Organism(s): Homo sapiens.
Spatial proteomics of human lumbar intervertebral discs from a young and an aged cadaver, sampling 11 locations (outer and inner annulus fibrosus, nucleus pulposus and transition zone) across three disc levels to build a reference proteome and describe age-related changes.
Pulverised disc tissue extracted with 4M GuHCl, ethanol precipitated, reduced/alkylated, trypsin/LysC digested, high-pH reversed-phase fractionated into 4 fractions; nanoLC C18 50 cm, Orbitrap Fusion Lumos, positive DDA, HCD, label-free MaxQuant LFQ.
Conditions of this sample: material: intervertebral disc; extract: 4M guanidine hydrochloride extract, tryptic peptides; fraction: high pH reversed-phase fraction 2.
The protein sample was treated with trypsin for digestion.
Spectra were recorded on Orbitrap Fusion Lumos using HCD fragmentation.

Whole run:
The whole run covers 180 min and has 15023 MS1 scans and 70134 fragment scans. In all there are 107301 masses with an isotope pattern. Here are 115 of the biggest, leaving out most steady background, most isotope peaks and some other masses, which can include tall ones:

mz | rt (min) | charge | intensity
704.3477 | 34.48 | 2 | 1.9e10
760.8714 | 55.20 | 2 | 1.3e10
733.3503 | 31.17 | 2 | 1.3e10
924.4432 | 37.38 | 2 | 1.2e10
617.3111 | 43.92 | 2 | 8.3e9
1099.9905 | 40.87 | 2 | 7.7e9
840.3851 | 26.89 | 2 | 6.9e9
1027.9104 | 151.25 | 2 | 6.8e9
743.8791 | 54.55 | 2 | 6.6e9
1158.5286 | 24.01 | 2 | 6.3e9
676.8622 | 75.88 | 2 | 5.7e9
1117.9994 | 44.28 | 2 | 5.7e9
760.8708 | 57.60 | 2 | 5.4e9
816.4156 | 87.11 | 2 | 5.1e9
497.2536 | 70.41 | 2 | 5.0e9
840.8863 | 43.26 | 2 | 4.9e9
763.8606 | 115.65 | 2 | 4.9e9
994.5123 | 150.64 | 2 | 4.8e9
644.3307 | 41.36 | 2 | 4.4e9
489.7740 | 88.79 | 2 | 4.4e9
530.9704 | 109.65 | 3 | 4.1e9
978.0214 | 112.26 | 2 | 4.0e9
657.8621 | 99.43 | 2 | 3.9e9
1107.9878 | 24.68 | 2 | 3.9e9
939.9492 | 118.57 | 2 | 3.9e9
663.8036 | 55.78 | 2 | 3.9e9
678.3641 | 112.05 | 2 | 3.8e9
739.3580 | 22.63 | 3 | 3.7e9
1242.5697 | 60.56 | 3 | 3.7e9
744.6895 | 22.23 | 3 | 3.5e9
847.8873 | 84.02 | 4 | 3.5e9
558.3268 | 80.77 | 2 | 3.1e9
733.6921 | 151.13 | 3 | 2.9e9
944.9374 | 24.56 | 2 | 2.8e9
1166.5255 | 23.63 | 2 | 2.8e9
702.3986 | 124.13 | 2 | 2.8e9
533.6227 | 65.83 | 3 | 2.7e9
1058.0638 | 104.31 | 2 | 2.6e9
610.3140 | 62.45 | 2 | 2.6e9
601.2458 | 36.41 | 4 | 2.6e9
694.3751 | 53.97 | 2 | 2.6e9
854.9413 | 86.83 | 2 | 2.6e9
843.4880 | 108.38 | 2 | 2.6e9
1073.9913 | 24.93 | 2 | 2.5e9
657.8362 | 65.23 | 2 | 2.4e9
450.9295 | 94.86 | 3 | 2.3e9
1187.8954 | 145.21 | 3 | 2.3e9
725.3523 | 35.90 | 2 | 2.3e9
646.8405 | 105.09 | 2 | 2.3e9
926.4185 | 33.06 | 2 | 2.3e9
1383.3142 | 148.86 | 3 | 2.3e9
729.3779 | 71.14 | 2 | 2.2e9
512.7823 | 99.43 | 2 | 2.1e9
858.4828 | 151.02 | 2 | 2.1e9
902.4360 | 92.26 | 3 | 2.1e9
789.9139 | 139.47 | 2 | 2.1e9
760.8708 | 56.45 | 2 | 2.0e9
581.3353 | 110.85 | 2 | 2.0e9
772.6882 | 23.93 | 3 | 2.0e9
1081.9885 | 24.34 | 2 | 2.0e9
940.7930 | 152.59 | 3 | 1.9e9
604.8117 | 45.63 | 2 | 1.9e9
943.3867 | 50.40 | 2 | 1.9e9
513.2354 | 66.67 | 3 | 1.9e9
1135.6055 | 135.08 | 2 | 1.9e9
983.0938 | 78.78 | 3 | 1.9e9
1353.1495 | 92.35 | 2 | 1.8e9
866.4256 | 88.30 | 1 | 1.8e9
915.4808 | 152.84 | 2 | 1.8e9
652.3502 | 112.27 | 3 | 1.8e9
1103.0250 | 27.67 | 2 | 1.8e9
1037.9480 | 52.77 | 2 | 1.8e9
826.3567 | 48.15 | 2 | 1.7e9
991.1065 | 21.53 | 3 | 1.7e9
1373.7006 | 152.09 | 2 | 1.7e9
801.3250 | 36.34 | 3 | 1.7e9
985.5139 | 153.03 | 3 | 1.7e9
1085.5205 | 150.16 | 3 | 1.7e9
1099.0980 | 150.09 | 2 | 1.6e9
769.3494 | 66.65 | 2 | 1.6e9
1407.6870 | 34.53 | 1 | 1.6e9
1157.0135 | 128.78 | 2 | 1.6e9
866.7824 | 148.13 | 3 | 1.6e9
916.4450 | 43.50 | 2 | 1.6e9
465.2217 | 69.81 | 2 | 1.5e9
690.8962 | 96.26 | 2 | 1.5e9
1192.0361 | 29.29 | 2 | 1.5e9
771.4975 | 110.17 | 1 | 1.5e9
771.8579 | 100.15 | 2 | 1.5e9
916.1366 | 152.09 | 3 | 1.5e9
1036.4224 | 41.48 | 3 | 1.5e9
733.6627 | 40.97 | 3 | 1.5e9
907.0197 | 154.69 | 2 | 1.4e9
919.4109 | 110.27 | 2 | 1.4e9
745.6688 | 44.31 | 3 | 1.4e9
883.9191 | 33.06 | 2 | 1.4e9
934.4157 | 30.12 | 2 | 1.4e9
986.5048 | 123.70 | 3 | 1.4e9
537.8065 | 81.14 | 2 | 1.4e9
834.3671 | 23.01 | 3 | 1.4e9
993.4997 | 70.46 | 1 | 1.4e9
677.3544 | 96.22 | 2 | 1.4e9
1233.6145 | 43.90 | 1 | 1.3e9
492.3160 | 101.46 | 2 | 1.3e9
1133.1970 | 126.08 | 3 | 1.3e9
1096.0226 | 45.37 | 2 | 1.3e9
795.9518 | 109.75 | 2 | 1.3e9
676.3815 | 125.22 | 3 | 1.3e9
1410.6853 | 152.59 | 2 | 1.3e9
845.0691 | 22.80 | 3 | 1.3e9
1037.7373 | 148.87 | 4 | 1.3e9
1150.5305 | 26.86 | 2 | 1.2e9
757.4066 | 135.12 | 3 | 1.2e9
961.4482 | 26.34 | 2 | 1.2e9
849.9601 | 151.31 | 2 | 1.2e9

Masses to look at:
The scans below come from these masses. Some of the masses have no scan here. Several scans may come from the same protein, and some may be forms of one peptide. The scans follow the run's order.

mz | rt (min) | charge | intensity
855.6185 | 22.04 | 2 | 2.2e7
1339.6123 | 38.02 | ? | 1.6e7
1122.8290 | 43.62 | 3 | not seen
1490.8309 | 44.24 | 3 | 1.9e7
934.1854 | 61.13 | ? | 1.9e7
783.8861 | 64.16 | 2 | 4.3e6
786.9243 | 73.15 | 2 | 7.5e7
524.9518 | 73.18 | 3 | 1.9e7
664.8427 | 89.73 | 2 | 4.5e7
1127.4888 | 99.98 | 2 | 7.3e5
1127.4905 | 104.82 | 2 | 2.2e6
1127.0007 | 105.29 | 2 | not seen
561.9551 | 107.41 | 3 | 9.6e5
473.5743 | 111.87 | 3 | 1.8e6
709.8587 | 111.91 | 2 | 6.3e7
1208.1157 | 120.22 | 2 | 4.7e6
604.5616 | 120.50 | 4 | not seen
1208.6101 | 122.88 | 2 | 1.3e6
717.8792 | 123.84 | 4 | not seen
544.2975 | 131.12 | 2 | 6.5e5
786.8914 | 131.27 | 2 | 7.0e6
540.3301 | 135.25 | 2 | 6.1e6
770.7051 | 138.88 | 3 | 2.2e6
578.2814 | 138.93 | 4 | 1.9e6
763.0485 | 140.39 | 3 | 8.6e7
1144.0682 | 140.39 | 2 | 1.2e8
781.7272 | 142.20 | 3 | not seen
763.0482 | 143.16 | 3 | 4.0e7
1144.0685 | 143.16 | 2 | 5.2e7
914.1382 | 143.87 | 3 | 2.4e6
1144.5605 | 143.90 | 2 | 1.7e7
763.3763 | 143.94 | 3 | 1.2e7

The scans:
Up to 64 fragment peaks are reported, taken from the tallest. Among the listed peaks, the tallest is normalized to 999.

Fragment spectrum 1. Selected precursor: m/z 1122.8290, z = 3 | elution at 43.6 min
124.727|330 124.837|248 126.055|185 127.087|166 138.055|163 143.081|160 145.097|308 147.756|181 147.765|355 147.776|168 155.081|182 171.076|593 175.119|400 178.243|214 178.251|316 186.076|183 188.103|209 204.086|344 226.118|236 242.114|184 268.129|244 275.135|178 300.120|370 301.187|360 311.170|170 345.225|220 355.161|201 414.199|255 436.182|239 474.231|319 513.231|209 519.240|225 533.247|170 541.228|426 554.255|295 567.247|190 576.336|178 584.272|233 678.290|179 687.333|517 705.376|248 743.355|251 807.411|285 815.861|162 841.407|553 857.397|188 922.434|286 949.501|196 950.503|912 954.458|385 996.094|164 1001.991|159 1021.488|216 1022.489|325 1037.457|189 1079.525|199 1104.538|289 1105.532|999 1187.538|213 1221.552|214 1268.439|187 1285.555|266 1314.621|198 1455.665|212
Peptide: unassigned

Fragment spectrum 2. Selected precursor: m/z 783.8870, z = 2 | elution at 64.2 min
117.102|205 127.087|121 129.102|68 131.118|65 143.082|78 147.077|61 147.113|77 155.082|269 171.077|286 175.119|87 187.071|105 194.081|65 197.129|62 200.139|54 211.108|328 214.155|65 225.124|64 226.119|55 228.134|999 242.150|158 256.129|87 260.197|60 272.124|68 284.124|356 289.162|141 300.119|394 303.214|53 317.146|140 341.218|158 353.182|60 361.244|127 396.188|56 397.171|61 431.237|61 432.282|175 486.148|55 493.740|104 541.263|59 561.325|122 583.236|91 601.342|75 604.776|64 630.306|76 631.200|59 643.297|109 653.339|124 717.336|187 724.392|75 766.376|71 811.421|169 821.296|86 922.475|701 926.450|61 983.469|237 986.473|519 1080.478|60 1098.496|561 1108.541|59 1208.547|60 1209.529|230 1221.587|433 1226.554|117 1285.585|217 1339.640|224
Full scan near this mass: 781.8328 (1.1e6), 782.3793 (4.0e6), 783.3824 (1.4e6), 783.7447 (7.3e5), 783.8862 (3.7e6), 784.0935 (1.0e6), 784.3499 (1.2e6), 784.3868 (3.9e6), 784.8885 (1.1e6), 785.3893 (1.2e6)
Peptide: VQLQN(+0.98)GDSYEATIK, near certain, 99%
Protein: Serine protease HTRA3 (HTRA3, P83110)
Peak identities: {"b(2)": 228.134, "y(10)": 1098.496, "b(2)-NH3": 211.108, "y(9)": 983.469, "y(11)-NH3": 1209.529, "y(12)": 1339.640, "y(4)": 432.282, "y(7)": 811.421, "b(3)": 341.218, "y(3)": 361.244, "y(5)": 561.325, "y(11)": 1226.554, "y(1)": 147.113, "y(6)": 724.392, "y(1)-H2O": 129.102, "y(11)-H2O²⁺": 604.776, "y(8)": 926.450, "y(11)-H2O": 1208.547, "y(2)": 260.197, "y(10)-H2O": 1080.478, "a(2)": 200.139}

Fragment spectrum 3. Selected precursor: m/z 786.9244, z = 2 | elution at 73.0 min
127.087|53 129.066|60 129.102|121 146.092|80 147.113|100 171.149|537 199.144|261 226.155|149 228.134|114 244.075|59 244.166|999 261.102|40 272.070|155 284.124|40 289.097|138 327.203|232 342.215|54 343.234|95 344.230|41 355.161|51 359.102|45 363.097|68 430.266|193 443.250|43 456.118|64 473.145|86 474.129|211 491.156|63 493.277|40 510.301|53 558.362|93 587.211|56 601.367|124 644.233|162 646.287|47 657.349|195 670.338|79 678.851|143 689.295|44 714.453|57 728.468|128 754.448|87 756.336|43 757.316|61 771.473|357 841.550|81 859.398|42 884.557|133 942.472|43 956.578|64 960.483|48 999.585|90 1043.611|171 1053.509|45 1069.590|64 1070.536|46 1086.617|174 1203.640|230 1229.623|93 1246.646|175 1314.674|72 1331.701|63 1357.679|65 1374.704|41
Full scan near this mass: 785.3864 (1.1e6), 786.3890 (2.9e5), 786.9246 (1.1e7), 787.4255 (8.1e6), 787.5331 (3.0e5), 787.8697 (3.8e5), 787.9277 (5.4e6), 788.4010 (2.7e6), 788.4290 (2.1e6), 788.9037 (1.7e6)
Peptide: VVQC(+57.02)SDLGLK(+43.01)SVPK, very likely, 90%
Protein: Biglycan (BGN, P21810)
Peak identities: {"y(2)": 244.166, "a(2)": 171.149, "y(7)": 771.473, "b(2)": 199.144, "b(3)": 327.203, "y(4)": 430.266, "y(11)": 1246.646, "y(10)": 1086.617, "y(2)-H2O": 226.155, "y(12)-H2O²⁺": 678.851, "internal QC(+57.02)": 289.097, "y(8)": 884.557, "y(5)": 601.367, "y(1)-H2O": 129.102, "internal VQ": 228.134, "y(1)": 147.113, "y(3)": 343.234, "y(11)-NH3": 1229.623, "y(9)": 999.585, "y(7)-NH3": 754.448, "internal C(+57.02)SD": 363.097, "y(12)-NH3": 1357.679, "y(10)-NH3": 1069.590, "internal QC(+57.02)SD": 491.156, "y(6)": 714.453, "internal GLK(+43.01)": 342.215, "b(6)": 689.295, "b(8)": 859.398, "y(12)": 1374.704, "internal QC(+57.02)-CO": 261.102}

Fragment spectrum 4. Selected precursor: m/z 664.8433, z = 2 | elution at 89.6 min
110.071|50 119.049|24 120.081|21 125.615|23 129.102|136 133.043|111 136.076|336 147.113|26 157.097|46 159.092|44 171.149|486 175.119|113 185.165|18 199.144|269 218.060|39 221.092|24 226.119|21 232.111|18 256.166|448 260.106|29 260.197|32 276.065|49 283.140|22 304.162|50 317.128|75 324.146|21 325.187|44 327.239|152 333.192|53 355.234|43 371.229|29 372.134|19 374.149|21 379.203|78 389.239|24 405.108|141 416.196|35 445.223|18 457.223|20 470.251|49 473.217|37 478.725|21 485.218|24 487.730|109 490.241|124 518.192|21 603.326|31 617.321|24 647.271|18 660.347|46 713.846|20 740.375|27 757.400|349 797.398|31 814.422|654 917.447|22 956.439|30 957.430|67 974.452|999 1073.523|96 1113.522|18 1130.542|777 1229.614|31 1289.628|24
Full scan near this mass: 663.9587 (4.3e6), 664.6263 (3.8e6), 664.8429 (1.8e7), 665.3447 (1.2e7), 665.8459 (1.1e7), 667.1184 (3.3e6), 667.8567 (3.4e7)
Peptide: VVGVC(+57.02)GPGLWER, near certain, 99%
Protein: Extracellular superoxide dismutase [Cu-Zn] (SOD3, P08294)
Peak identities: {"y(8)": 974.452, "y(10)": 1130.542, "y(7)": 814.422, "a(2)": 171.149, "b(3)": 256.166, "y(6)": 757.400, "b(2)": 199.144, "a(4)": 327.239, "internal VG-CO": 129.102, "y(3)": 490.241, "y(1)": 175.119, "imm(C(cam))": 133.043, "y(8)²⁺": 487.730, "y(9)": 1073.523, "y(6)²⁺": 379.203, "internal GVC(+57.02)": 317.128, "y(8)-NH3": 957.430, "y(2)": 304.162, "internal VG": 157.097, "y(5)": 660.347, "imm(W)": 159.092, "internal GPGL": 325.187, "b(4)": 355.234, "internal C(+57.02)G": 218.060, "y(3)-NH3": 473.217, "internal VGVC(+57.02)": 416.196, "y(11)": 1229.614, "y(4)": 603.326, "y(7)-NH3": 797.398, "y(8)-H2O": 956.439, "internal VC(+57.02)": 260.106, "y(6)-NH3": 740.375, "internal GVC(+57.02)G": 374.149, "y(8)-H2O²⁺": 478.725, "internal C(+57.02)GPG": 372.134, "internal VC(+57.02)-CO": 232.111, "y(10)-NH3": 1113.522}

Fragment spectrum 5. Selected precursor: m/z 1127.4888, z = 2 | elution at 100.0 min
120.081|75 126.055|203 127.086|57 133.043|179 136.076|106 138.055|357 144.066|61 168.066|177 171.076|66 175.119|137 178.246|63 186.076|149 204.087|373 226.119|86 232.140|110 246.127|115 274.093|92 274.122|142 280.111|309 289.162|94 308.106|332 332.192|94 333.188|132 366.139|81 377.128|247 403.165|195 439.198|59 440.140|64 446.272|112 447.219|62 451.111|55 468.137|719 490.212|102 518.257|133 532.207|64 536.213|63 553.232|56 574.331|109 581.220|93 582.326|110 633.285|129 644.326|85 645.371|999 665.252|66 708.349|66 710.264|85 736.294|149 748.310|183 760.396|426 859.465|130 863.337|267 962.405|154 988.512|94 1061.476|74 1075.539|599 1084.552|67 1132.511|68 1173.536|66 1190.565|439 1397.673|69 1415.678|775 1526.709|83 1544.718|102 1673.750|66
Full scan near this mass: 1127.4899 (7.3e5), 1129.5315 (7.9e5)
Peptide: C(+57.02)FC(+57.02)LEEPQN(+0.98)SEVDAQLTGR, near certain, 99%
Protein: Collagen alpha-1(XVI) chain (COL16A1, Q07092)
Peak identities: {"y(6)": 645.371, "y(13)": 1415.678, "b(3)": 468.137, "y(10)": 1075.539, "y(11)": 1190.565, "y(7)": 760.396, "b(2)": 308.106, "a(2)": 280.111, "internal C(+57.02)LE": 403.165, "a(1)": 133.043, "internal C(+57.02)L": 274.122, "y(1)": 175.119, "y(3)": 333.188, "y(8)": 859.465, "internal C(+57.02)L-CO": 246.127, "y(4)": 446.272, "y(2)": 232.140, "y(5)": 574.331, "y(14)": 1544.718, "y(9)": 988.512, "b(4)": 581.220, "internal PQ": 226.119, "b(5)": 710.264, "y(14)-H2O": 1526.709, "imm(F)": 120.081, "y(13)-H2O": 1397.673, "y(13)²⁺": 708.349, "y(11)-NH3": 1173.536, "y(15)": 1673.750, "internal C(+57.02)LEE": 532.207, "a(3)": 440.140}

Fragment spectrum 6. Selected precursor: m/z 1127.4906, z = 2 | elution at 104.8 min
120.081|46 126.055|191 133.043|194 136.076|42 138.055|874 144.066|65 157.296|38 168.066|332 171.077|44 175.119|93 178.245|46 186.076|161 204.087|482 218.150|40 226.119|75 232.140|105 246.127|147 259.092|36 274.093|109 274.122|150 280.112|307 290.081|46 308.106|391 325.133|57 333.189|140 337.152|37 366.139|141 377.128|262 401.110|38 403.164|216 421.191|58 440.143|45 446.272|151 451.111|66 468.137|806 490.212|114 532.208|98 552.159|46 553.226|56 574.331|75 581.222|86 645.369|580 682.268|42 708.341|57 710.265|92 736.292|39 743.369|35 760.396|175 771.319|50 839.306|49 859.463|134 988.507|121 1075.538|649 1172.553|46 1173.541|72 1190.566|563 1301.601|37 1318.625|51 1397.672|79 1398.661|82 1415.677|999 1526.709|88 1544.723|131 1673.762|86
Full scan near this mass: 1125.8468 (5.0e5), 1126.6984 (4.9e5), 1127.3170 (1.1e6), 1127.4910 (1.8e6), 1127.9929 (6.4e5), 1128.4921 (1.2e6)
The same precursor as scan 5, but 5 min later. The peaks in common include scan 5's y(8), y(9), y(10), y(11), y(13), y(13)²⁺, y(14) and y(15).
Peptide: C(+57.02)FC(+57.02)LEEPQN(+0.98)SEVDAQLTGR, near certain, 99%
Protein: Collagen alpha-1(XVI) chain (COL16A1, Q07092)
Peak identities: {"y(13)": 1415.677, "b(3)": 468.137, "y(10)": 1075.538, "y(6)": 645.369, "y(11)": 1190.566, "b(2)": 308.106, "a(2)": 280.112, "internal C(+57.02)LE": 403.164, "a(1)": 133.043, "y(7)": 760.396, "y(4)": 446.272, "internal C(+57.02)L": 274.122, "internal C(+57.02)L-CO": 246.127, "y(3)": 333.189, "y(8)": 859.463, "y(14)": 1544.723, "y(9)": 988.507, "y(2)": 232.140, "internal C(+57.02)LEE": 532.208, "y(1)": 175.119, "b(5)": 710.265, "y(14)-H2O": 1526.709, "y(15)": 1673.762, "b(4)": 581.222, "y(13)-NH3": 1398.661, "y(13)-H2O": 1397.672, "internal PQ": 226.119, "y(5)": 574.331, "y(11)-NH3": 1173.541, "internal FC(+57.02)L": 421.191, "y(13)²⁺": 708.341, "a(4)": 553.226, "y(12)": 1318.625, "b(6)": 839.306, "y(11)-H2O": 1172.553, "imm(F)": 120.081, "a(3)": 440.143, "a(5)": 682.268, "y(12)-NH3": 1301.601, "internal EE": 259.092, "y(7)-NH3": 743.369}

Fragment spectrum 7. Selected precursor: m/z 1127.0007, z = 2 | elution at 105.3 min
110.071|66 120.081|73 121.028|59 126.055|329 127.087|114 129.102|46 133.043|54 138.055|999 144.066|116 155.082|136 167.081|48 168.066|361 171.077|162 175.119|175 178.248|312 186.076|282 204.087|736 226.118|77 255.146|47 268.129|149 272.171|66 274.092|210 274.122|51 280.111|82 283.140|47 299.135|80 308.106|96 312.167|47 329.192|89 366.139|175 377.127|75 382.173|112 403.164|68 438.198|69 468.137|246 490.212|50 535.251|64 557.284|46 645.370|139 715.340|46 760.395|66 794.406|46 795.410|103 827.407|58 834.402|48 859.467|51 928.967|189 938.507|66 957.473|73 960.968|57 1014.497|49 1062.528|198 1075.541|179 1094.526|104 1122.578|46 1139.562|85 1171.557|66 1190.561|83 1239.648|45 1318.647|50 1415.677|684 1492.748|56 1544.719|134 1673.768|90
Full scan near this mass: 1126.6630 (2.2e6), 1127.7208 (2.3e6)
Against scan 5, the neutral mass is about 0.98 Da lighter. The peaks in common include that scan's b(2), b(3), y(1), y(6), y(7), y(8) and y(10).
Peptide: C(+57.02)FC(+57.02)LEEPQNSEVDAQLTGR, very likely, 90%
Protein: Collagen alpha-1(XVI) chain (COL16A1, Q07092)
Peak identities: {"b(3)": 468.137, "y(10)": 1075.541, "y(1)": 175.119, "y(6)": 645.370, "b(2)": 308.106, "a(2)": 280.111, "imm(F)": 120.081, "y(7)": 760.395, "a(1)": 133.043, "y(8)": 859.467}

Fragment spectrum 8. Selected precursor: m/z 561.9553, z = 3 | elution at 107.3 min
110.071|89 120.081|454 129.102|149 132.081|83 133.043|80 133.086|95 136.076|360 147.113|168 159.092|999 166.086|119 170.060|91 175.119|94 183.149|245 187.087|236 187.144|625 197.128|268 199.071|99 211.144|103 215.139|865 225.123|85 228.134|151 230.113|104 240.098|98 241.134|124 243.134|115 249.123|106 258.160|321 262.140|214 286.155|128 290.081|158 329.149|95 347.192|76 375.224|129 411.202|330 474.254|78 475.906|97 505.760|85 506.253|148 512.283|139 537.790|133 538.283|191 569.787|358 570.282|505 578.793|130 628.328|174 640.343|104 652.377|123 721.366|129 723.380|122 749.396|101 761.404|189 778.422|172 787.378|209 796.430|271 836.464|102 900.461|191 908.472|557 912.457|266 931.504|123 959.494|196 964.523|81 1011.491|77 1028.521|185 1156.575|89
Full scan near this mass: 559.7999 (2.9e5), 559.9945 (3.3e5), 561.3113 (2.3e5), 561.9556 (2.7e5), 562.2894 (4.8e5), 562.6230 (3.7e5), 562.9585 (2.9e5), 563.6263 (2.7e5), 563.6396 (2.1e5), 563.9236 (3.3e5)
Peptide: ELWVQQLM(+15.99)QHLDK, near certain, 99%
Protein: C-C motif chemokine 21 (CCL21, O00585)
Peak identities: {"imm(W)": 159.092, "a(2)": 215.139, "y(9)-NH3²⁺": 570.282, "y(9)-H2O²⁺": 569.787, "b(3)-H2O": 411.202, "internal WV-CO": 258.160, "y(2)": 262.140, "y(6)": 787.378, "y(7)": 900.461, "y(8)": 1028.521, "y(10)²⁺": 628.328, "y(1)": 147.113, "internal VQ": 228.134, "y(1)-H2O": 129.102, "y(8)-NH3²⁺": 506.253, "y(4)": 512.283, "y(9)²⁺": 578.793, "y(3)": 375.224, "y(11)²⁺": 721.366, "internal WV": 286.155, "y(6)-CH4SO": 723.380, "b(2)": 243.134, "y(5)": 640.343, "y(7)-CH4SO": 836.464, "imm(H)": 110.071, "y(9)": 1156.575, "b(2)-H2O": 225.123, "y(8)-H2O²⁺": 505.760, "y(8)-CH4SO": 964.523, "y(8)-NH3": 1011.491}

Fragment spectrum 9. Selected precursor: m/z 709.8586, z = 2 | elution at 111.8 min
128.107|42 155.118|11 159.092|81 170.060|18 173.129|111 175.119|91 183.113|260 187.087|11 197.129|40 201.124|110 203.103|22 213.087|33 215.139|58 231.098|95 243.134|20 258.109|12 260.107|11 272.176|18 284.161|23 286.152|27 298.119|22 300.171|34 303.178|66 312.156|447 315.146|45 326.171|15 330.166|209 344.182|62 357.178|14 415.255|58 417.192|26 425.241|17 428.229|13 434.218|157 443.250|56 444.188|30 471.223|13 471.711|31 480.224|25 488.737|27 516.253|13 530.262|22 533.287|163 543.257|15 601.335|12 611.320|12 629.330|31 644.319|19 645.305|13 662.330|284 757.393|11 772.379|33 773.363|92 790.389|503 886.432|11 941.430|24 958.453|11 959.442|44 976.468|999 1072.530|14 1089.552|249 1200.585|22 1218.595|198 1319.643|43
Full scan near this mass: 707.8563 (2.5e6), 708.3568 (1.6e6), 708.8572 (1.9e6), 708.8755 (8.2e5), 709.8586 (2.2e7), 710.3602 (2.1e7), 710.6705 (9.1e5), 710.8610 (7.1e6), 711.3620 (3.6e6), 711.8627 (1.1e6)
Peptide: VTEIWQEVMQR, near certain, 99%
Protein: Extracellular superoxide dismutase [Cu-Zn] (SOD3, P08294)
Peak identities: {"y(7)": 976.468, "y(6)": 790.389, "b(3)-H2O": 312.156, "y(5)": 662.330, "b(2)-H2O": 183.113, "y(8)": 1089.552, "b(3)": 330.166, "y(9)": 1218.595, "y(4)": 533.287, "y(3)": 434.218, "a(2)": 173.129, "b(2)": 201.124, "internal TE": 231.098, "y(6)-NH3": 773.363, "y(1)": 175.119, "imm(W)": 159.092, "y(2)": 303.178, "internal TEI": 344.182, "a(4)": 415.255, "internal EI-CO": 215.139, "b(4)": 443.250, "internal WQ": 315.146, "y(7)-NH3": 959.442, "y(10)": 1319.643, "internal IW": 300.171, "internal TE-H2O": 213.087, "y(6)-H2O": 772.379, "b(5)": 629.330, "internal WQE": 444.188, "y(2)-NH3": 286.152, "y(7)²⁺": 488.737, "y(3)-NH3": 417.192, "y(7)-NH3²⁺": 480.224, "y(9)-H2O": 1200.585, "internal TE-CO": 203.103, "internal TEIW": 530.262, "internal EI": 243.134, "y(5)-H2O": 644.319, "internal IW-CO": 272.176, "b(4)-H2O": 425.241, "internal WQEV": 543.257, "internal TEI-H2O": 326.171, "y(8)-NH3": 1072.530, "internal QEV": 357.178, "internal IWQ": 428.229, "y(5)-NH3": 645.305, "internal QE": 258.109, "a(5)": 601.335, "b(5)-H2O": 611.320, "internal MQ": 260.107, "y(7)-H2O": 958.453, "b(7)": 886.432, "b(6)": 757.393}

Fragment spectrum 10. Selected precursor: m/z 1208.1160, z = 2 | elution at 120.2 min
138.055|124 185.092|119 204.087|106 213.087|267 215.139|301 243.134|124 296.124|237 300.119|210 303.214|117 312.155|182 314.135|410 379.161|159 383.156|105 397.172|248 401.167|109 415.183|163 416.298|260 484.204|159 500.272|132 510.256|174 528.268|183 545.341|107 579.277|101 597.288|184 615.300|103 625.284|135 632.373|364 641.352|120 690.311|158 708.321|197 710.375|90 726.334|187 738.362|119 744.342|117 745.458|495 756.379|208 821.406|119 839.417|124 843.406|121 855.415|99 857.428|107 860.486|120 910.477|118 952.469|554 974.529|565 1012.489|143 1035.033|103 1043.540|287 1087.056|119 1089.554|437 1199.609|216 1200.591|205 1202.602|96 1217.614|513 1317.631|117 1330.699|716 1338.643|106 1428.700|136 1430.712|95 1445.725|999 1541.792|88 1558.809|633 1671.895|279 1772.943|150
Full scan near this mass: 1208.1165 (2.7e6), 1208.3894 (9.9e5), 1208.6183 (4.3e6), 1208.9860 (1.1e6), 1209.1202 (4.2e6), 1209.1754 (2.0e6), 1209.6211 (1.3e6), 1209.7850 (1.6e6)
Peptide: EISPDTTLLDLQN(+0.98)NDISELRK, near certain, 98%
Protein: Biglycan (BGN, P21810)
Peak identities: {"y(12)": 1445.725, "y(11)": 1330.699, "y(13)": 1558.809, "y(8)": 974.529, "y(10)": 1217.614, "y(6)": 745.458, "y(9)": 1089.554, "internal PDT": 314.135, "y(5)": 632.373, "a(2)": 215.139, "y(18)²⁺": 1043.540, "y(14)": 1671.895, "internal PD": 213.087, "y(3)": 416.298, "internal PDT-H2O": 296.124, "parent-NH3²⁺": 1199.609, "internal SPD": 300.119, "y(10)-NH3": 1200.591, "b(7)-H2O": 726.334, "internal PDTTL": 528.268, "b(3)-H2O": 312.155, "internal PDTT": 415.183, "y(15)": 1772.943, "y(12)-NH3": 1428.700, "b(6)-H2O": 625.284, "b(8)-H2O": 839.417, "b(2)": 243.134, "internal PDTTLL": 641.352, "y(7)": 860.486, "internal SP": 185.092, "y(19)²⁺": 1087.056, "y(2)": 303.214, "b(7)": 744.342, "internal SPDT": 401.167, "b(8)": 857.428, "y(4)": 545.341, "y(18)-NH3²⁺": 1035.033, "y(13)-NH3": 1541.792}

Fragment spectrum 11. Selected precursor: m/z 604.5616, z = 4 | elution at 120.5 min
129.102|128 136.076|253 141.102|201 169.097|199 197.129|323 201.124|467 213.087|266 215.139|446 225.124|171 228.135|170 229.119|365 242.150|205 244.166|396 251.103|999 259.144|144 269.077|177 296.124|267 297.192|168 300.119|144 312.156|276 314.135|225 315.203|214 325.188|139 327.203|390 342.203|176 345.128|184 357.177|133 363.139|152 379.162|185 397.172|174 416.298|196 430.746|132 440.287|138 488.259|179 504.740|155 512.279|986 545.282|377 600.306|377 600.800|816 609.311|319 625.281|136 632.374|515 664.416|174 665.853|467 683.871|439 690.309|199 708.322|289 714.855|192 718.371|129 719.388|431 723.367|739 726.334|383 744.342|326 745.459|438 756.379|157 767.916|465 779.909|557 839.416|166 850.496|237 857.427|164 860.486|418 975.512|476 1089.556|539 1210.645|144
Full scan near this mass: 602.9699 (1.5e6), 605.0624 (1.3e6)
The same neutral mass as scan 10, in a different charge state and at about the same time. A modification may sit on another residue here, which would move the fragments between the two sites. Recurring here: scan 10's b(7), b(8), y(3), y(5), y(6), y(7) and y(9).
Peptide: EISPDTTLLDLQNN(+0.98)DISELRK, near certain, 99%
Protein: Biglycan (BGN, P21810)
Peak identities: {"y(10)-NH3²⁺": 600.800, "y(12)²⁺": 723.367, "y(13)²⁺": 779.909, "y(9)": 1089.556, "y(5)": 632.374, "y(8)": 975.512, "internal IS": 201.124, "y(11)²⁺": 665.853, "a(2)": 215.139, "y(6)": 745.459, "y(7)": 860.486, "b(7)-H2O": 726.334, "y(9)²⁺": 545.282, "parent-NH3⁴⁺": 600.306, "internal LD": 229.119, "b(7)": 744.342, "y(10)²⁺": 609.311, "b(3)-H2O": 312.156, "internal PDT-H2O": 296.124, "internal PD": 213.087, "internal PDT": 314.135, "internal LQ": 242.150, "y(3)": 416.298, "y(12)-NH3²⁺": 714.855, "y(8)²⁺": 488.259, "internal LLD": 342.203, "b(2)-H2O": 225.124, "b(8)-H2O": 839.416, "b(8)": 857.427, "internal SPD": 300.119, "b(6)-H2O": 625.281, "internal DLQ": 357.177, "y(7)²⁺": 430.746, "y(1)-H2O": 129.102}

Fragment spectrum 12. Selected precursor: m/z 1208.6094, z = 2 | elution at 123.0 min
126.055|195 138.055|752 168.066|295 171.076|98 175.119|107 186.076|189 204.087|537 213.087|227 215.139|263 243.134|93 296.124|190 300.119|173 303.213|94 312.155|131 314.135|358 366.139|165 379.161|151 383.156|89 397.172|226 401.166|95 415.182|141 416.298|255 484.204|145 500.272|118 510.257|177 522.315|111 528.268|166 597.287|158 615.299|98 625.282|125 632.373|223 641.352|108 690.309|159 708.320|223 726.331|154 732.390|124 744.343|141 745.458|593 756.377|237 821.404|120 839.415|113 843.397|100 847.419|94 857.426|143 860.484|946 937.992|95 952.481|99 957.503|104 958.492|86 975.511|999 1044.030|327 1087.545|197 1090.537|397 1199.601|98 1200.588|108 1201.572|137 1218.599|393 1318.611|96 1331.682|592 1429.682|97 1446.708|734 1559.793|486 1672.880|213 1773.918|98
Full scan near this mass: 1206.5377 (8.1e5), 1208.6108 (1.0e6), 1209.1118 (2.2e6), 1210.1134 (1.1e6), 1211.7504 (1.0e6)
Against scan 10, the neutral mass is about 0.99 Da heavier. The peaks in common include that scan's b(2), b(7), b(8), y(2), y(3), y(5), y(6) and y(7). Moved by the same mass: scan 10's y(8) to 975.511, y(9) to 1090.537, y(10) to 1218.599, y(11) to 1331.682, y(12) to 1446.708.
Peptide: EISPDTTLLDLQN(+0.98)N(+0.98)DISELRK, near certain, 99%
Protein: Biglycan (BGN, P21810)
Peak identities: {"y(8)": 975.511, "y(7)": 860.484, "y(12)": 1446.708, "y(6)": 745.458, "y(11)": 1331.682, "y(13)": 1559.793, "y(9)": 1090.537, "y(10)": 1218.599, "internal PDT": 314.135, "y(18)²⁺": 1044.030, "a(2)": 215.139, "y(3)": 416.298, "internal PD": 213.087, "y(5)": 632.373, "y(14)": 1672.880, "y(19)²⁺": 1087.545, "internal PDT-H2O": 296.124, "internal SPD": 300.119, "internal PDTTL": 528.268, "b(7)-H2O": 726.331, "b(8)": 857.426, "internal PDTT": 415.182, "b(7)": 744.343, "y(10)-NH3": 1201.572, "b(3)-H2O": 312.155, "b(6)-H2O": 625.282, "b(8)-H2O": 839.415, "internal PDTTLL": 641.352, "y(10)-H2O": 1200.588, "y(8)-H2O": 957.503, "parent-H2O²⁺": 1199.601, "y(15)": 1773.918, "y(12)-NH3": 1429.682, "internal SPDT": 401.166, "y(16)²⁺": 937.992, "y(2)": 303.213, "b(2)": 243.134, "y(8)-NH3": 958.492}

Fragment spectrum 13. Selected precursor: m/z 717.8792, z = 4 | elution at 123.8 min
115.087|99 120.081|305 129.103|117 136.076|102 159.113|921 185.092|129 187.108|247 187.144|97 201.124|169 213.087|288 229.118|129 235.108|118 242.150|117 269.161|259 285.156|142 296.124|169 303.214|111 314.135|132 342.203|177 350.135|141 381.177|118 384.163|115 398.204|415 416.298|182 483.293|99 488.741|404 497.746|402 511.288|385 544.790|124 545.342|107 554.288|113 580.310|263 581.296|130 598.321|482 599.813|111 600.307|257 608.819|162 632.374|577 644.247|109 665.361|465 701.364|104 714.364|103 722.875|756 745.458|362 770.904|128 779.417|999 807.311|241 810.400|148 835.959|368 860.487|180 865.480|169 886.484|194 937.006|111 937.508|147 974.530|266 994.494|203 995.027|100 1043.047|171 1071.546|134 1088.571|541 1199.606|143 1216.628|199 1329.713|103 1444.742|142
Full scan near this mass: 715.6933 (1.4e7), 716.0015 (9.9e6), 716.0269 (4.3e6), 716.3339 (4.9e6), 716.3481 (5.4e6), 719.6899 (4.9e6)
Compared with scan 12, the neutral mass is about 452.28 Da heavier. The peaks in common include that scan's y(2), y(3), y(5), y(6) and y(7).
Peptide: SVPK(+43.01)EISPDTTLLDLQNNDISELRK, very likely, 90%
Protein: Biglycan (BGN, P21810)
Peak identities: {"y(13)²⁺": 779.417, "a(2)": 159.113, "y(12)²⁺": 722.875, "y(5)": 632.374, "y(9)": 1088.571, "internal PK(+43.01)EIS": 598.321, "y(11)²⁺": 665.361, "internal PK(+43.01)E": 398.204, "internal PK(+43.01)EI": 511.288, "y(14)²⁺": 835.959, "y(6)": 745.458, "internal PD": 213.087, "y(8)": 974.530, "internal PK(+43.01)": 269.161, "y(10)-NH3²⁺": 600.307, "b(2)": 187.108, "y(10)": 1216.628, "y(15)²⁺": 886.484, "y(3)": 416.298, "y(7)": 860.487, "internal LLD": 342.203, "y(18)²⁺": 1043.047, "internal IS": 201.124, "internal PDT-H2O": 296.124, "y(10)²⁺": 608.819, "y(16)²⁺ 13C": 937.508, "y(10)-NH3": 1199.606, "y(12)": 1444.742, "y(9)-NH3": 1071.546, "internal PDT": 314.135, "internal SP": 185.092, "internal LD": 229.118, "y(13)-NH3²⁺": 770.904, "y(9)²⁺": 544.790, "internal LQ": 242.150, "y(1)-H2O": 129.103, "y(2)": 303.214, "y(16)²⁺": 937.006, "y(4)": 545.342, "y(11)": 1329.713, "y(12)-NH3²⁺": 714.364}

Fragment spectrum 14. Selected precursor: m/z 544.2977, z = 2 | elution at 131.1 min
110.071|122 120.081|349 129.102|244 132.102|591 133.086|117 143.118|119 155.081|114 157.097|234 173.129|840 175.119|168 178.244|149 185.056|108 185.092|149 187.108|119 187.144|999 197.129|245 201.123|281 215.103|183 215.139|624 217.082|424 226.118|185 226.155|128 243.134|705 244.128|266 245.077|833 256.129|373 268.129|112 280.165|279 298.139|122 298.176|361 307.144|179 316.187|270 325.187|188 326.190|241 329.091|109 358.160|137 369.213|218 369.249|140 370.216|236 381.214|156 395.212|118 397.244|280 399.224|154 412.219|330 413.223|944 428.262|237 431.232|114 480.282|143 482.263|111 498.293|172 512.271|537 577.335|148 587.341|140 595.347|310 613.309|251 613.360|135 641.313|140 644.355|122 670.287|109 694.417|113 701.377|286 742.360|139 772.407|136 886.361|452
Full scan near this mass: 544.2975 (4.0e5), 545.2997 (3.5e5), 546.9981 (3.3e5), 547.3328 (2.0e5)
Peptide: TITPSLVDEL, likely, 70%
Protein: Serine protease HTRA3 (HTRA3, P83110), if the peptide is right
Peak identities: {"a(2)": 187.144, "y(2)-H2O": 243.134, "b(2)": 215.139, "y(1)": 132.102, "internal PSLVD": 512.271, "b(3)-H2O": 298.176, "b(6)-H2O": 595.347, "internal PSLV": 397.244, "b(3)": 316.187, "b(2)-H2O": 197.129, "internal ITPS": 399.224, "internal PSLVDE": 641.313, "y(3)-H2O": 358.160, "y(7)": 772.407, "b(6)": 613.360, "b(7)-H2O": 694.417, "b(5)-H2O": 482.263}

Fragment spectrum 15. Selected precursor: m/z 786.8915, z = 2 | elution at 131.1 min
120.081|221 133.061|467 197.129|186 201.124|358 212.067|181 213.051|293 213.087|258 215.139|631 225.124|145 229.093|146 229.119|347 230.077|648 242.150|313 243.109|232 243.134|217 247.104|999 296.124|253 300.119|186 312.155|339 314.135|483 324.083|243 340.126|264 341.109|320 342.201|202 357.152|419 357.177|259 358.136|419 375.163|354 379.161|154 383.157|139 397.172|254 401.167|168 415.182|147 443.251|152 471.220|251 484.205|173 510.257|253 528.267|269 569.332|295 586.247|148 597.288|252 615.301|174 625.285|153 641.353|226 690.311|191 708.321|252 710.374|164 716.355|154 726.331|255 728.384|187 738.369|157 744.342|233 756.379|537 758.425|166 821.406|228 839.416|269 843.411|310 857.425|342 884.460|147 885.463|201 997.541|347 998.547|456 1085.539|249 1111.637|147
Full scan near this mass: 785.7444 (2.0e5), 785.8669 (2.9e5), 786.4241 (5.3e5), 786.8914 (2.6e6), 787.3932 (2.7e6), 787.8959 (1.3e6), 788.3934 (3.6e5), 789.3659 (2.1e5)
Compared with scan 11, this peptide measures about 842.45 Da lighter. The peaks in common include scan 11's b(7) and b(8). Moved by the same mass: that scan's y(8) to 133.061 (y(1) here), y(9) to 247.104 (y(2) here).
Peptide: EISPDTTLLDLQNN, near certain, 99%
Protein: Biglycan (BGN, P21810)
Peak identities: {"y(2)": 247.104, "y(2)-NH3": 230.077, "a(2)": 215.139, "internal PDT": 314.135, "y(1)": 133.061, "y(3)-H2O": 357.152, "y(3)-NH3": 358.136, "y(3)": 375.163, "b(8)": 857.425, "b(3)-H2O": 312.155, "internal PDTTL": 528.267, "b(8)-H2O": 839.416, "internal DLQ": 357.177, "b(7)-H2O": 726.331, "internal PDT-H2O": 296.124, "y(4)-NH3": 471.220, "b(10)": 1085.539, "b(7)": 744.342, "internal PDTTLL": 641.353, "b(2)": 243.134, "internal LLD": 342.201, "internal SPD": 300.119, "internal SPDT": 401.167, "y(6)": 716.355, "b(6)-H2O": 625.285, "internal TLLD": 443.251, "y(5)-NH3": 586.247, "internal PDTT": 415.182, "y(2)-H2O": 229.093, "b(2)-H2O": 225.124}

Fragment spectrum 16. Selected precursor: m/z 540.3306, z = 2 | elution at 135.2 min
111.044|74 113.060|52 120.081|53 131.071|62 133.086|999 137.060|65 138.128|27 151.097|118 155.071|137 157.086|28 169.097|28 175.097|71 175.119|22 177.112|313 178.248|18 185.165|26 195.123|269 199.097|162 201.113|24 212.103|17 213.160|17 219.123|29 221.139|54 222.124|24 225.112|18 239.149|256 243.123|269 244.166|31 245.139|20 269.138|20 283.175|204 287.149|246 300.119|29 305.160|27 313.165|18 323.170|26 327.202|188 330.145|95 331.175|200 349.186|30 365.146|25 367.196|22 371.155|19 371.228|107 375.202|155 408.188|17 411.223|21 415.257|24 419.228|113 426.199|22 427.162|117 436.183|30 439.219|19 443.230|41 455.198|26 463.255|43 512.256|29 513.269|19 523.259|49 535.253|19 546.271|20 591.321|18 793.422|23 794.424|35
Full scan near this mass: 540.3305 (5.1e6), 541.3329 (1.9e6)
Peptide: no peptide assigned

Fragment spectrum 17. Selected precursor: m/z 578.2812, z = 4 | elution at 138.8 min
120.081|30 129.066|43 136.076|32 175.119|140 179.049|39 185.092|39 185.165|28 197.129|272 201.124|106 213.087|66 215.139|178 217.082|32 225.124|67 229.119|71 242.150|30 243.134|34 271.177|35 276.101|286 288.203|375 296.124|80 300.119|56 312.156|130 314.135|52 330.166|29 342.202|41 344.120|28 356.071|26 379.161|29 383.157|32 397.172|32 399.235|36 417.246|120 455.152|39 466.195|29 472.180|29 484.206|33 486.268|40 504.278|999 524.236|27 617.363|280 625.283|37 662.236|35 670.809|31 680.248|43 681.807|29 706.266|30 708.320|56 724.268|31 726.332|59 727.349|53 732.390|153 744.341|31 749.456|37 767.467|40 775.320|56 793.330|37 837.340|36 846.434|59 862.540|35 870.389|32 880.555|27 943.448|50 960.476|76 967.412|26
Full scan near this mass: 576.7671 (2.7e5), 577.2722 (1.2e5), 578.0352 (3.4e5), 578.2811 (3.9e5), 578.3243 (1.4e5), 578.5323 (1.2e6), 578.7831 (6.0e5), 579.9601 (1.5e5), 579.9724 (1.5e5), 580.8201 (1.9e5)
Peptide: unidentified

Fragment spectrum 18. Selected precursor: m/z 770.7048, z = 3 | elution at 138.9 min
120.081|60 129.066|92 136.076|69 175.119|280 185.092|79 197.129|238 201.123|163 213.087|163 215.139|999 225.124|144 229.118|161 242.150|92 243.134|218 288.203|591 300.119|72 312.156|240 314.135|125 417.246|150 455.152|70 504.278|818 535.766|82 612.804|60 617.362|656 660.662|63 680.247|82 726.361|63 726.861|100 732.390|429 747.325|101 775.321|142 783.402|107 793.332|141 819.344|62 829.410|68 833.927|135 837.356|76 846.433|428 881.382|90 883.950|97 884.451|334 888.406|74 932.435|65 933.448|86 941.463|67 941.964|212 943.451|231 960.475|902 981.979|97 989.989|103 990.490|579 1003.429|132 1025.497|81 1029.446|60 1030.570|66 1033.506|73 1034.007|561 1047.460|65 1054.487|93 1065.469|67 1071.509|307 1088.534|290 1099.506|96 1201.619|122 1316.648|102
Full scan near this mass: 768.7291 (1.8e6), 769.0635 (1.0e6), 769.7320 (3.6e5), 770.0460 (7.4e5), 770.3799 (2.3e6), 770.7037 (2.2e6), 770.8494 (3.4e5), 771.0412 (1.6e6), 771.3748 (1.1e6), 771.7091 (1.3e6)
Peptide: EISPDTTLLDLQNNDISELR with an aluminium ion in place of three protons (+23.958 Da); the site is not settled, very likely, 90%
Protein: Biglycan (BGN, P21810)
Peak identities: {"a(2)": 215.139, "y(8)": 960.475, "y(4)": 504.278, "y(5)": 617.362, "y(2)": 288.203, "y(6)": 732.390, "y(7)": 846.433, "y(9)-NH3": 1071.509, "y(9)": 1088.534, "y(1)": 175.119, "b(3)-H2O": 312.156, "y(8)-NH3": 943.451, "b(2)": 243.134, "internal IS": 201.123, "internal LD": 229.118, "y(3)": 417.246, "b(2)-H2O": 225.124, "y(10)": 1201.619, "y(11)": 1316.648, "y(17)-H2O²⁺": 981.979, "internal LQ": 242.150, "b(8)": 881.382, "y(16)-H2O²⁺": 933.448, "y(9)-H2O²⁺": 535.766, "y(18)-H2O²⁺": 1025.497, "internal SP": 185.092, "y(7)-NH3": 829.410}

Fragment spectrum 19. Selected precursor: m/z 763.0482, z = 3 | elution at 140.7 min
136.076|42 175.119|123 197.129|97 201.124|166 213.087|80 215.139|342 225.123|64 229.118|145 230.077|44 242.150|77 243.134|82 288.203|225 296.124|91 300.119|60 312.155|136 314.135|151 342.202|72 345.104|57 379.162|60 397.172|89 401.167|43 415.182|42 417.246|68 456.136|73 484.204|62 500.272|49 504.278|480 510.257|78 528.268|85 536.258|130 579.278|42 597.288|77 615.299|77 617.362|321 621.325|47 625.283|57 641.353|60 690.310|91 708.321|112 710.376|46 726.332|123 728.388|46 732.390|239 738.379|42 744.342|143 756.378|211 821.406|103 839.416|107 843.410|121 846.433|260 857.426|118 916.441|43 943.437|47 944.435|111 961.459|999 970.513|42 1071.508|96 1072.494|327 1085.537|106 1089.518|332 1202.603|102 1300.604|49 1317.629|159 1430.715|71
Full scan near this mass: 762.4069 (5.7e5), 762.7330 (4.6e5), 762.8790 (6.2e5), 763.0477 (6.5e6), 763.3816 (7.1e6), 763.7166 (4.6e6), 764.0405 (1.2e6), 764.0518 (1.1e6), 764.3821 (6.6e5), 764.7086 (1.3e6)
Against scan 11, this peptide measures about 128.09 Da lighter. Shared peaks include that scan's b(7) and b(8). Shifted by that mass: that scan's y(3) to 288.203 (y(2) here), y(5) to 504.278 (y(4) here), y(6) to 617.362 (y(5) here), y(7) to 732.390 (y(6) here), y(9) to 961.459 (y(8) here).
Peptide: EISPDTTLLDLQN(+0.98)NDISELR, very likely, 95%
Protein: Biglycan (BGN, P21810)
Peak identities: {"y(8)": 961.459, "y(4)": 504.278, "a(2)": 215.139, "y(9)": 1089.518, "y(9)-NH3": 1072.494, "y(5)": 617.362, "y(7)": 846.433, "y(6)": 732.390, "y(2)": 288.203, "internal IS": 201.124, "y(11)": 1317.629, "internal PDT": 314.135, "internal LD": 229.118, "b(7)": 744.342, "b(3)-H2O": 312.155, "y(9)-H2O²⁺": 536.258, "y(1)": 175.119, "b(7)-H2O": 726.332, "b(8)": 857.426, "y(8)-NH3": 944.435, "b(8)-H2O": 839.416, "b(10)": 1085.537, "y(10)": 1202.603, "y(9)-H2O": 1071.508, "internal PDT-H2O": 296.124, "internal PDTTL": 528.268, "b(2)": 243.134, "internal PD": 213.087, "internal LQ": 242.150, "internal LLD": 342.202, "y(12)": 1430.715, "y(3)": 417.246, "b(2)-H2O": 225.123, "internal SPD": 300.119, "internal PDTTLL": 641.353, "b(6)-H2O": 625.283, "internal N(+0.98)ND": 345.104, "y(11)-NH3": 1300.604, "internal N(+0.98)N": 230.077, "internal SPDT": 401.167, "b(9)": 970.513, "internal PDTT": 415.182}

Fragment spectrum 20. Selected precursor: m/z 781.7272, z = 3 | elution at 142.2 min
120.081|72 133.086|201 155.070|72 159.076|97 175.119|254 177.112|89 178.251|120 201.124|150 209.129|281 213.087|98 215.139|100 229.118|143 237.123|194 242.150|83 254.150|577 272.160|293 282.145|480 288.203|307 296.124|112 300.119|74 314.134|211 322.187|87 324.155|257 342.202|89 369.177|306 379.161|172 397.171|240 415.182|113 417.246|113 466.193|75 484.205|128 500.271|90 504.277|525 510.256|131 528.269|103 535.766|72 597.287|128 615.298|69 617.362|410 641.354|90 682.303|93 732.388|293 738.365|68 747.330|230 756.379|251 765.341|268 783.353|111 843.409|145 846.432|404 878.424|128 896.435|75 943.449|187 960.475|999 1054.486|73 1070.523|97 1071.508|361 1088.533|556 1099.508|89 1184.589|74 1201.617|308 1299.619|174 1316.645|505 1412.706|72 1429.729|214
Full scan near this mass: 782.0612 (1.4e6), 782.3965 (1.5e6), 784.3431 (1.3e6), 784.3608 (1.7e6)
Peptide: E(+57.02)ISPDTTLLDLQNNDISELR, long shot, 30%; else (+57.02)-EISPDTTLLDLQNNDISELR, long shot, 30%
The site of the modification is ambiguous.
Protein: Biglycan (BGN, P21810), if the peptide is right
Peak identities (first sequence): {"y(8)": 960.475, "y(9)": 1088.533, "y(4)": 504.277, "y(11)": 1316.645, "b(2)-H2O": 282.145, "y(5)": 617.362, "y(7)": 846.432, "y(9)-NH3": 1071.508, "y(10)": 1201.617, "y(2)": 288.203, "b(3)-H2O": 369.177, "a(2)": 272.160, "y(6)": 732.388, "y(3)²⁺": 209.129, "y(1)": 175.119, "y(12)": 1429.729, "internal PDT": 314.134, "y(8)-NH3": 943.449, "y(11)-NH3": 1299.619, "internal IS": 201.124, "internal LD": 229.118, "internal PDTT": 415.182, "y(3)": 417.246, "internal PDT-H2O": 296.124, "b(7)-H2O": 783.353, "internal PDTTL": 528.269, "internal TL": 215.139, "internal PD": 213.087, "a(1)": 159.076, "y(9)-H2O": 1070.523, "b(6)-H2O": 682.303, "internal PDTTLL": 641.354, "internal LLD": 342.202, "internal LQ": 242.150, "b(8)-H2O": 896.435, "y(10)-NH3": 1184.589, "internal SPD": 300.119, "y(9)-H2O²⁺": 535.766, "y(12)-NH3": 1412.706}

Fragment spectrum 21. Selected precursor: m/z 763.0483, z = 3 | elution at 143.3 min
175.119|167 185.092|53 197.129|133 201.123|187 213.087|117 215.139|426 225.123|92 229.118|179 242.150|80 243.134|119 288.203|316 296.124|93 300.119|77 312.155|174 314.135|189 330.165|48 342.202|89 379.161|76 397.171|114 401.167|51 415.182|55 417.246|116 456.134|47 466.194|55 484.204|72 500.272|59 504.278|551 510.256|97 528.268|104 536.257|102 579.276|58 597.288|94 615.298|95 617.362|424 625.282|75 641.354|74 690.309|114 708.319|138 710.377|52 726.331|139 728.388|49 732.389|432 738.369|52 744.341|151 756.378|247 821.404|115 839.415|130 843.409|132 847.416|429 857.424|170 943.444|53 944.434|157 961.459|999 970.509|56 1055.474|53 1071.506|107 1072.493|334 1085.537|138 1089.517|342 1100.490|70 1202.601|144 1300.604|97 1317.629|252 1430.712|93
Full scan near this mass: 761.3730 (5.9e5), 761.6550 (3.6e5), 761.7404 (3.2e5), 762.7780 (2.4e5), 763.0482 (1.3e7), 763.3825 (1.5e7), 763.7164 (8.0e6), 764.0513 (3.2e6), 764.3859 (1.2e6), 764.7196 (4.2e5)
Same precursor as scan 19, but 3 min later. A modification may sit on another residue here, which would move the fragments between the two sites. Recurring here: that scan's y(4), y(5), y(6), y(8), y(9), y(10), y(11) and y(12).
Peptide: EISPDTTLLDLQNN(+0.98)DISELR, near certain, 98%
Protein: Biglycan (BGN, P21810)
Peak identities: {"y(8)": 961.459, "y(4)": 504.278, "y(6)": 732.389, "y(7)": 847.416, "a(2)": 215.139, "y(5)": 617.362, "y(9)": 1089.517, "y(9)-NH3": 1072.493, "y(2)": 288.203, "y(11)": 1317.629, "internal PDT": 314.135, "internal IS": 201.123, "internal LD": 229.118, "b(3)-H2O": 312.155, "b(8)": 857.424, "y(1)": 175.119, "y(8)-NH3": 944.434, "b(7)": 744.341, "y(10)": 1202.601, "b(7)-H2O": 726.331, "b(10)": 1085.537, "b(8)-H2O": 839.415, "b(2)": 243.134, "internal PD": 213.087, "y(3)": 417.246, "y(9)-H2O": 1071.506, "internal PDTTL": 528.268, "y(9)-H2O²⁺": 536.257, "y(11)-NH3": 1300.604, "internal PDT-H2O": 296.124, "y(12)": 1430.712, "b(2)-H2O": 225.123, "internal LLD": 342.202, "internal LQ": 242.150, "internal SPD": 300.119, "b(6)-H2O": 625.282, "internal PDTTLL": 641.354, "b(9)": 970.509, "internal PDTT": 415.182, "internal SP": 185.092, "y(8)-H2O": 943.444, "internal SPDT": 401.167, "b(3)": 330.165}

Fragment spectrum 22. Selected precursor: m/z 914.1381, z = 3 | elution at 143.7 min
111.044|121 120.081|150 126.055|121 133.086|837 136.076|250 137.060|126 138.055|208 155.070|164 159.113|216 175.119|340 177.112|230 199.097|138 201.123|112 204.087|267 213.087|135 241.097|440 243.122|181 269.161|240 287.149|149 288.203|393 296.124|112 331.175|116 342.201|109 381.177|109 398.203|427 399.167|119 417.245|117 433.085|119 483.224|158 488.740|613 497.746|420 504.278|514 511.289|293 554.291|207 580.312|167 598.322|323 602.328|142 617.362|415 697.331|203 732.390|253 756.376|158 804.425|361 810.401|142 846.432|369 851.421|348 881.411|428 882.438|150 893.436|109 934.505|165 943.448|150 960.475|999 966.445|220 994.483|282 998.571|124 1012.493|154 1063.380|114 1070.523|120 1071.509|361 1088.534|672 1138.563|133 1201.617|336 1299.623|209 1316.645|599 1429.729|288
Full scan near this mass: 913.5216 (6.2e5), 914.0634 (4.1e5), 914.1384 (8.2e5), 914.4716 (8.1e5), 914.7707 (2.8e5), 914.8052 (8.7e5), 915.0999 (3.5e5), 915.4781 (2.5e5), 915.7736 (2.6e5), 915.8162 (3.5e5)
Compared with scan 13, this peptide measures about 128.10 Da lighter. Moved by the same mass: scan 13's y(2) to 175.119 (y(1) here), y(3) to 288.203 (y(2) here), y(4) to 417.245 (y(3) here), y(5) to 504.278 (y(4) here), y(6) to 617.362 (y(5) here).
Peptide: SVPK(+43.01)EISPDTTLLDLQNNDISELR, very likely, 90%
Protein: Biglycan (BGN, P21810)
Peak identities: {"y(8)": 960.475, "y(9)": 1088.534, "y(11)": 1316.645, "y(4)": 504.278, "internal PK(+43.01)E": 398.203, "y(5)": 617.362, "y(2)": 288.203, "y(7)": 846.432, "y(9)-NH3": 1071.509, "y(1)": 175.119, "y(10)": 1201.617, "internal PK(+43.01)EIS": 598.322, "internal PK(+43.01)EI": 511.289, "y(12)": 1429.729, "y(6)": 732.390, "a(2)": 159.113, "y(11)-NH3": 1299.623, "y(8)-NH3": 943.448, "y(9)-H2O": 1070.523, "y(3)": 417.245, "internal LLD": 342.201}

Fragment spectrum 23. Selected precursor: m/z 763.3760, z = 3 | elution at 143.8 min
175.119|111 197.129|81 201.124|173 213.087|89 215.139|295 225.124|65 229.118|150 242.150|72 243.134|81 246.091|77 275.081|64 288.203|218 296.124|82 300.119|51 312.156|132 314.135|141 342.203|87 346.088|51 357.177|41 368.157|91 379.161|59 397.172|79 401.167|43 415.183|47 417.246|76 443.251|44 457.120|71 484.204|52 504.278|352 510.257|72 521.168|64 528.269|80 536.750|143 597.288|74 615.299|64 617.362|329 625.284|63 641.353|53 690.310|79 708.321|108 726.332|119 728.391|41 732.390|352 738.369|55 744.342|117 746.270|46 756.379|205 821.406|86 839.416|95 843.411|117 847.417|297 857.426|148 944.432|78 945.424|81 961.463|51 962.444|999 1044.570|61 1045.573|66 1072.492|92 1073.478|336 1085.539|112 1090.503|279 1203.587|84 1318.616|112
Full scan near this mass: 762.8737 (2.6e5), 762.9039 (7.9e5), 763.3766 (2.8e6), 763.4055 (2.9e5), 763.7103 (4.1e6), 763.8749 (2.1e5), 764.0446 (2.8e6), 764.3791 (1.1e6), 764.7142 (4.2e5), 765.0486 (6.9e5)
Against scan 21, this peptide measures about 0.98 Da heavier. Shared peaks include that scan's b(10), y(1), y(2), y(3), y(4), y(5), y(6) and y(7). Shifted by that mass: scan 21's y(8) to 962.444, y(9) to 1090.503, y(10) to 1203.587, y(11) to 1318.616.
Peptide: EISPDTTLLDLQN(+0.98)N(+0.98)DISELR, near certain, 98%
Protein: Biglycan (BGN, P21810)
Peak identities: {"y(8)": 962.444, "y(6)": 732.390, "y(4)": 504.278, "y(9)-NH3": 1073.478, "y(5)": 617.362, "y(7)": 847.417, "a(2)": 215.139, "y(9)": 1090.503, "y(2)": 288.203, "internal IS": 201.124, "internal LD": 229.118, "b(8)": 857.426, "y(9)-H2O²⁺": 536.750, "internal PDT": 314.135, "b(3)-H2O": 312.156, "b(7)-H2O": 726.332, "b(7)": 744.342, "b(10)": 1085.539, "y(11)": 1318.616, "y(1)": 175.119, "b(8)-H2O": 839.416, "y(9)-H2O": 1072.492, "internal PD": 213.087, "internal LLD": 342.203, "y(10)": 1203.587, "internal PDT-H2O": 296.124, "b(2)": 243.134, "y(8)-NH3": 945.424, "internal PDTTL": 528.269, "y(8)-H2O": 944.432, "y(3)": 417.246, "internal LQ": 242.150, "b(2)-H2O": 225.124, "b(6)-H2O": 625.284, "internal PDTTLL": 641.353, "internal N(+0.98)N(+0.98)D": 346.088, "internal SPD": 300.119, "internal PDTT": 415.183, "internal TLLD": 443.251, "internal SPDT": 401.167, "internal DLQ": 357.177}

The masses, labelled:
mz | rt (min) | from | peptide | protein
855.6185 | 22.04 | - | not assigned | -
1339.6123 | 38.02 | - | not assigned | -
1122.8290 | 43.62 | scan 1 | not assigned | -
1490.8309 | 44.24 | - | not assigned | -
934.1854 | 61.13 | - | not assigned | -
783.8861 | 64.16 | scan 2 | VQLQN(+0.98)GDSYEATIK | HTRA3
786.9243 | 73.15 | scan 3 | VVQC(+57.02)SDLGLK(+43.01)SVPK | BGN
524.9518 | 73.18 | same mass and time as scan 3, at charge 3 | VVQC(+57.02)SDLGLK(+43.01)SVPK | BGN
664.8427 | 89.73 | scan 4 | VVGVC(+57.02)GPGLWER | SOD3
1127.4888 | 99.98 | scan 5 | C(+57.02)FC(+57.02)LEEPQN(+0.98)SEVDAQLTGR | COL16A1
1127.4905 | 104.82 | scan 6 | C(+57.02)FC(+57.02)LEEPQN(+0.98)SEVDAQLTGR | COL16A1
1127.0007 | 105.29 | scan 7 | C(+57.02)FC(+57.02)LEEPQNSEVDAQLTGR | COL16A1
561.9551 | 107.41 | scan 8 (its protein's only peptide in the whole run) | ELWVQQLM(+15.99)QHLDK | CCL21 (rests on one peptide)
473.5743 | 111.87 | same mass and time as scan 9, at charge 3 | VTEIWQEVMQR | SOD3
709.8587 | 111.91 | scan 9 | VTEIWQEVMQR | SOD3
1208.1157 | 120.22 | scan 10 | EISPDTTLLDLQN(+0.98)NDISELRK | BGN
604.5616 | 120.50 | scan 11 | EISPDTTLLDLQNN(+0.98)DISELRK | BGN
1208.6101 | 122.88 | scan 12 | EISPDTTLLDLQN(+0.98)N(+0.98)DISELRK | BGN
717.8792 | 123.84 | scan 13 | SVPK(+43.01)EISPDTTLLDLQNNDISELRK | BGN
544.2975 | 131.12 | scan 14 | TITPSLVDEL (uncertain) | HTRA3, if the peptide is right
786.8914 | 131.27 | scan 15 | EISPDTTLLDLQNN | BGN
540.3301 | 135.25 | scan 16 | not assigned | -
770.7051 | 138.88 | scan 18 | EISPDTTLLDLQNNDISELR, carrying an aluminium ion in place of three protons (+23.958 Da) at an undetermined site | BGN
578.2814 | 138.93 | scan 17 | not assigned | -
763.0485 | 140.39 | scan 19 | EISPDTTLLDLQN(+0.98)NDISELR | BGN
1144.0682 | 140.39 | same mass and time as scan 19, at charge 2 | EISPDTTLLDLQN(+0.98)NDISELR | BGN
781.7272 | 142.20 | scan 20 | E(+57.02)ISPDTTLLDLQNNDISELR (only a guess) | BGN, if the peptide is right
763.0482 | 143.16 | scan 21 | EISPDTTLLDLQNN(+0.98)DISELR | BGN
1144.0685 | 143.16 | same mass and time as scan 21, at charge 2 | EISPDTTLLDLQNN(+0.98)DISELR | BGN
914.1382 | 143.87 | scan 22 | SVPK(+43.01)EISPDTTLLDLQNNDISELR | BGN
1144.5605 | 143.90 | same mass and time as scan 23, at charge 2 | EISPDTTLLDLQN(+0.98)N(+0.98)DISELR | BGN
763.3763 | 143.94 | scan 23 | EISPDTTLLDLQN(+0.98)N(+0.98)DISELR | BGN

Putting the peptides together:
- Scans 3, 10, 11, 12, 13, 15, 18, 19, 21, 22 and 23: 6 peptides of Biglycan (BGN, P21810). These scans cover residues 73-107 of its 368 residues. Scan 20 may belong here too.
- Scans 4 and 9: 2 peptides of Extracellular superoxide dismutase [Cu-Zn] (SOD3, P08294). These scans cover residues 42-52 and 209-220 of its 240 residues.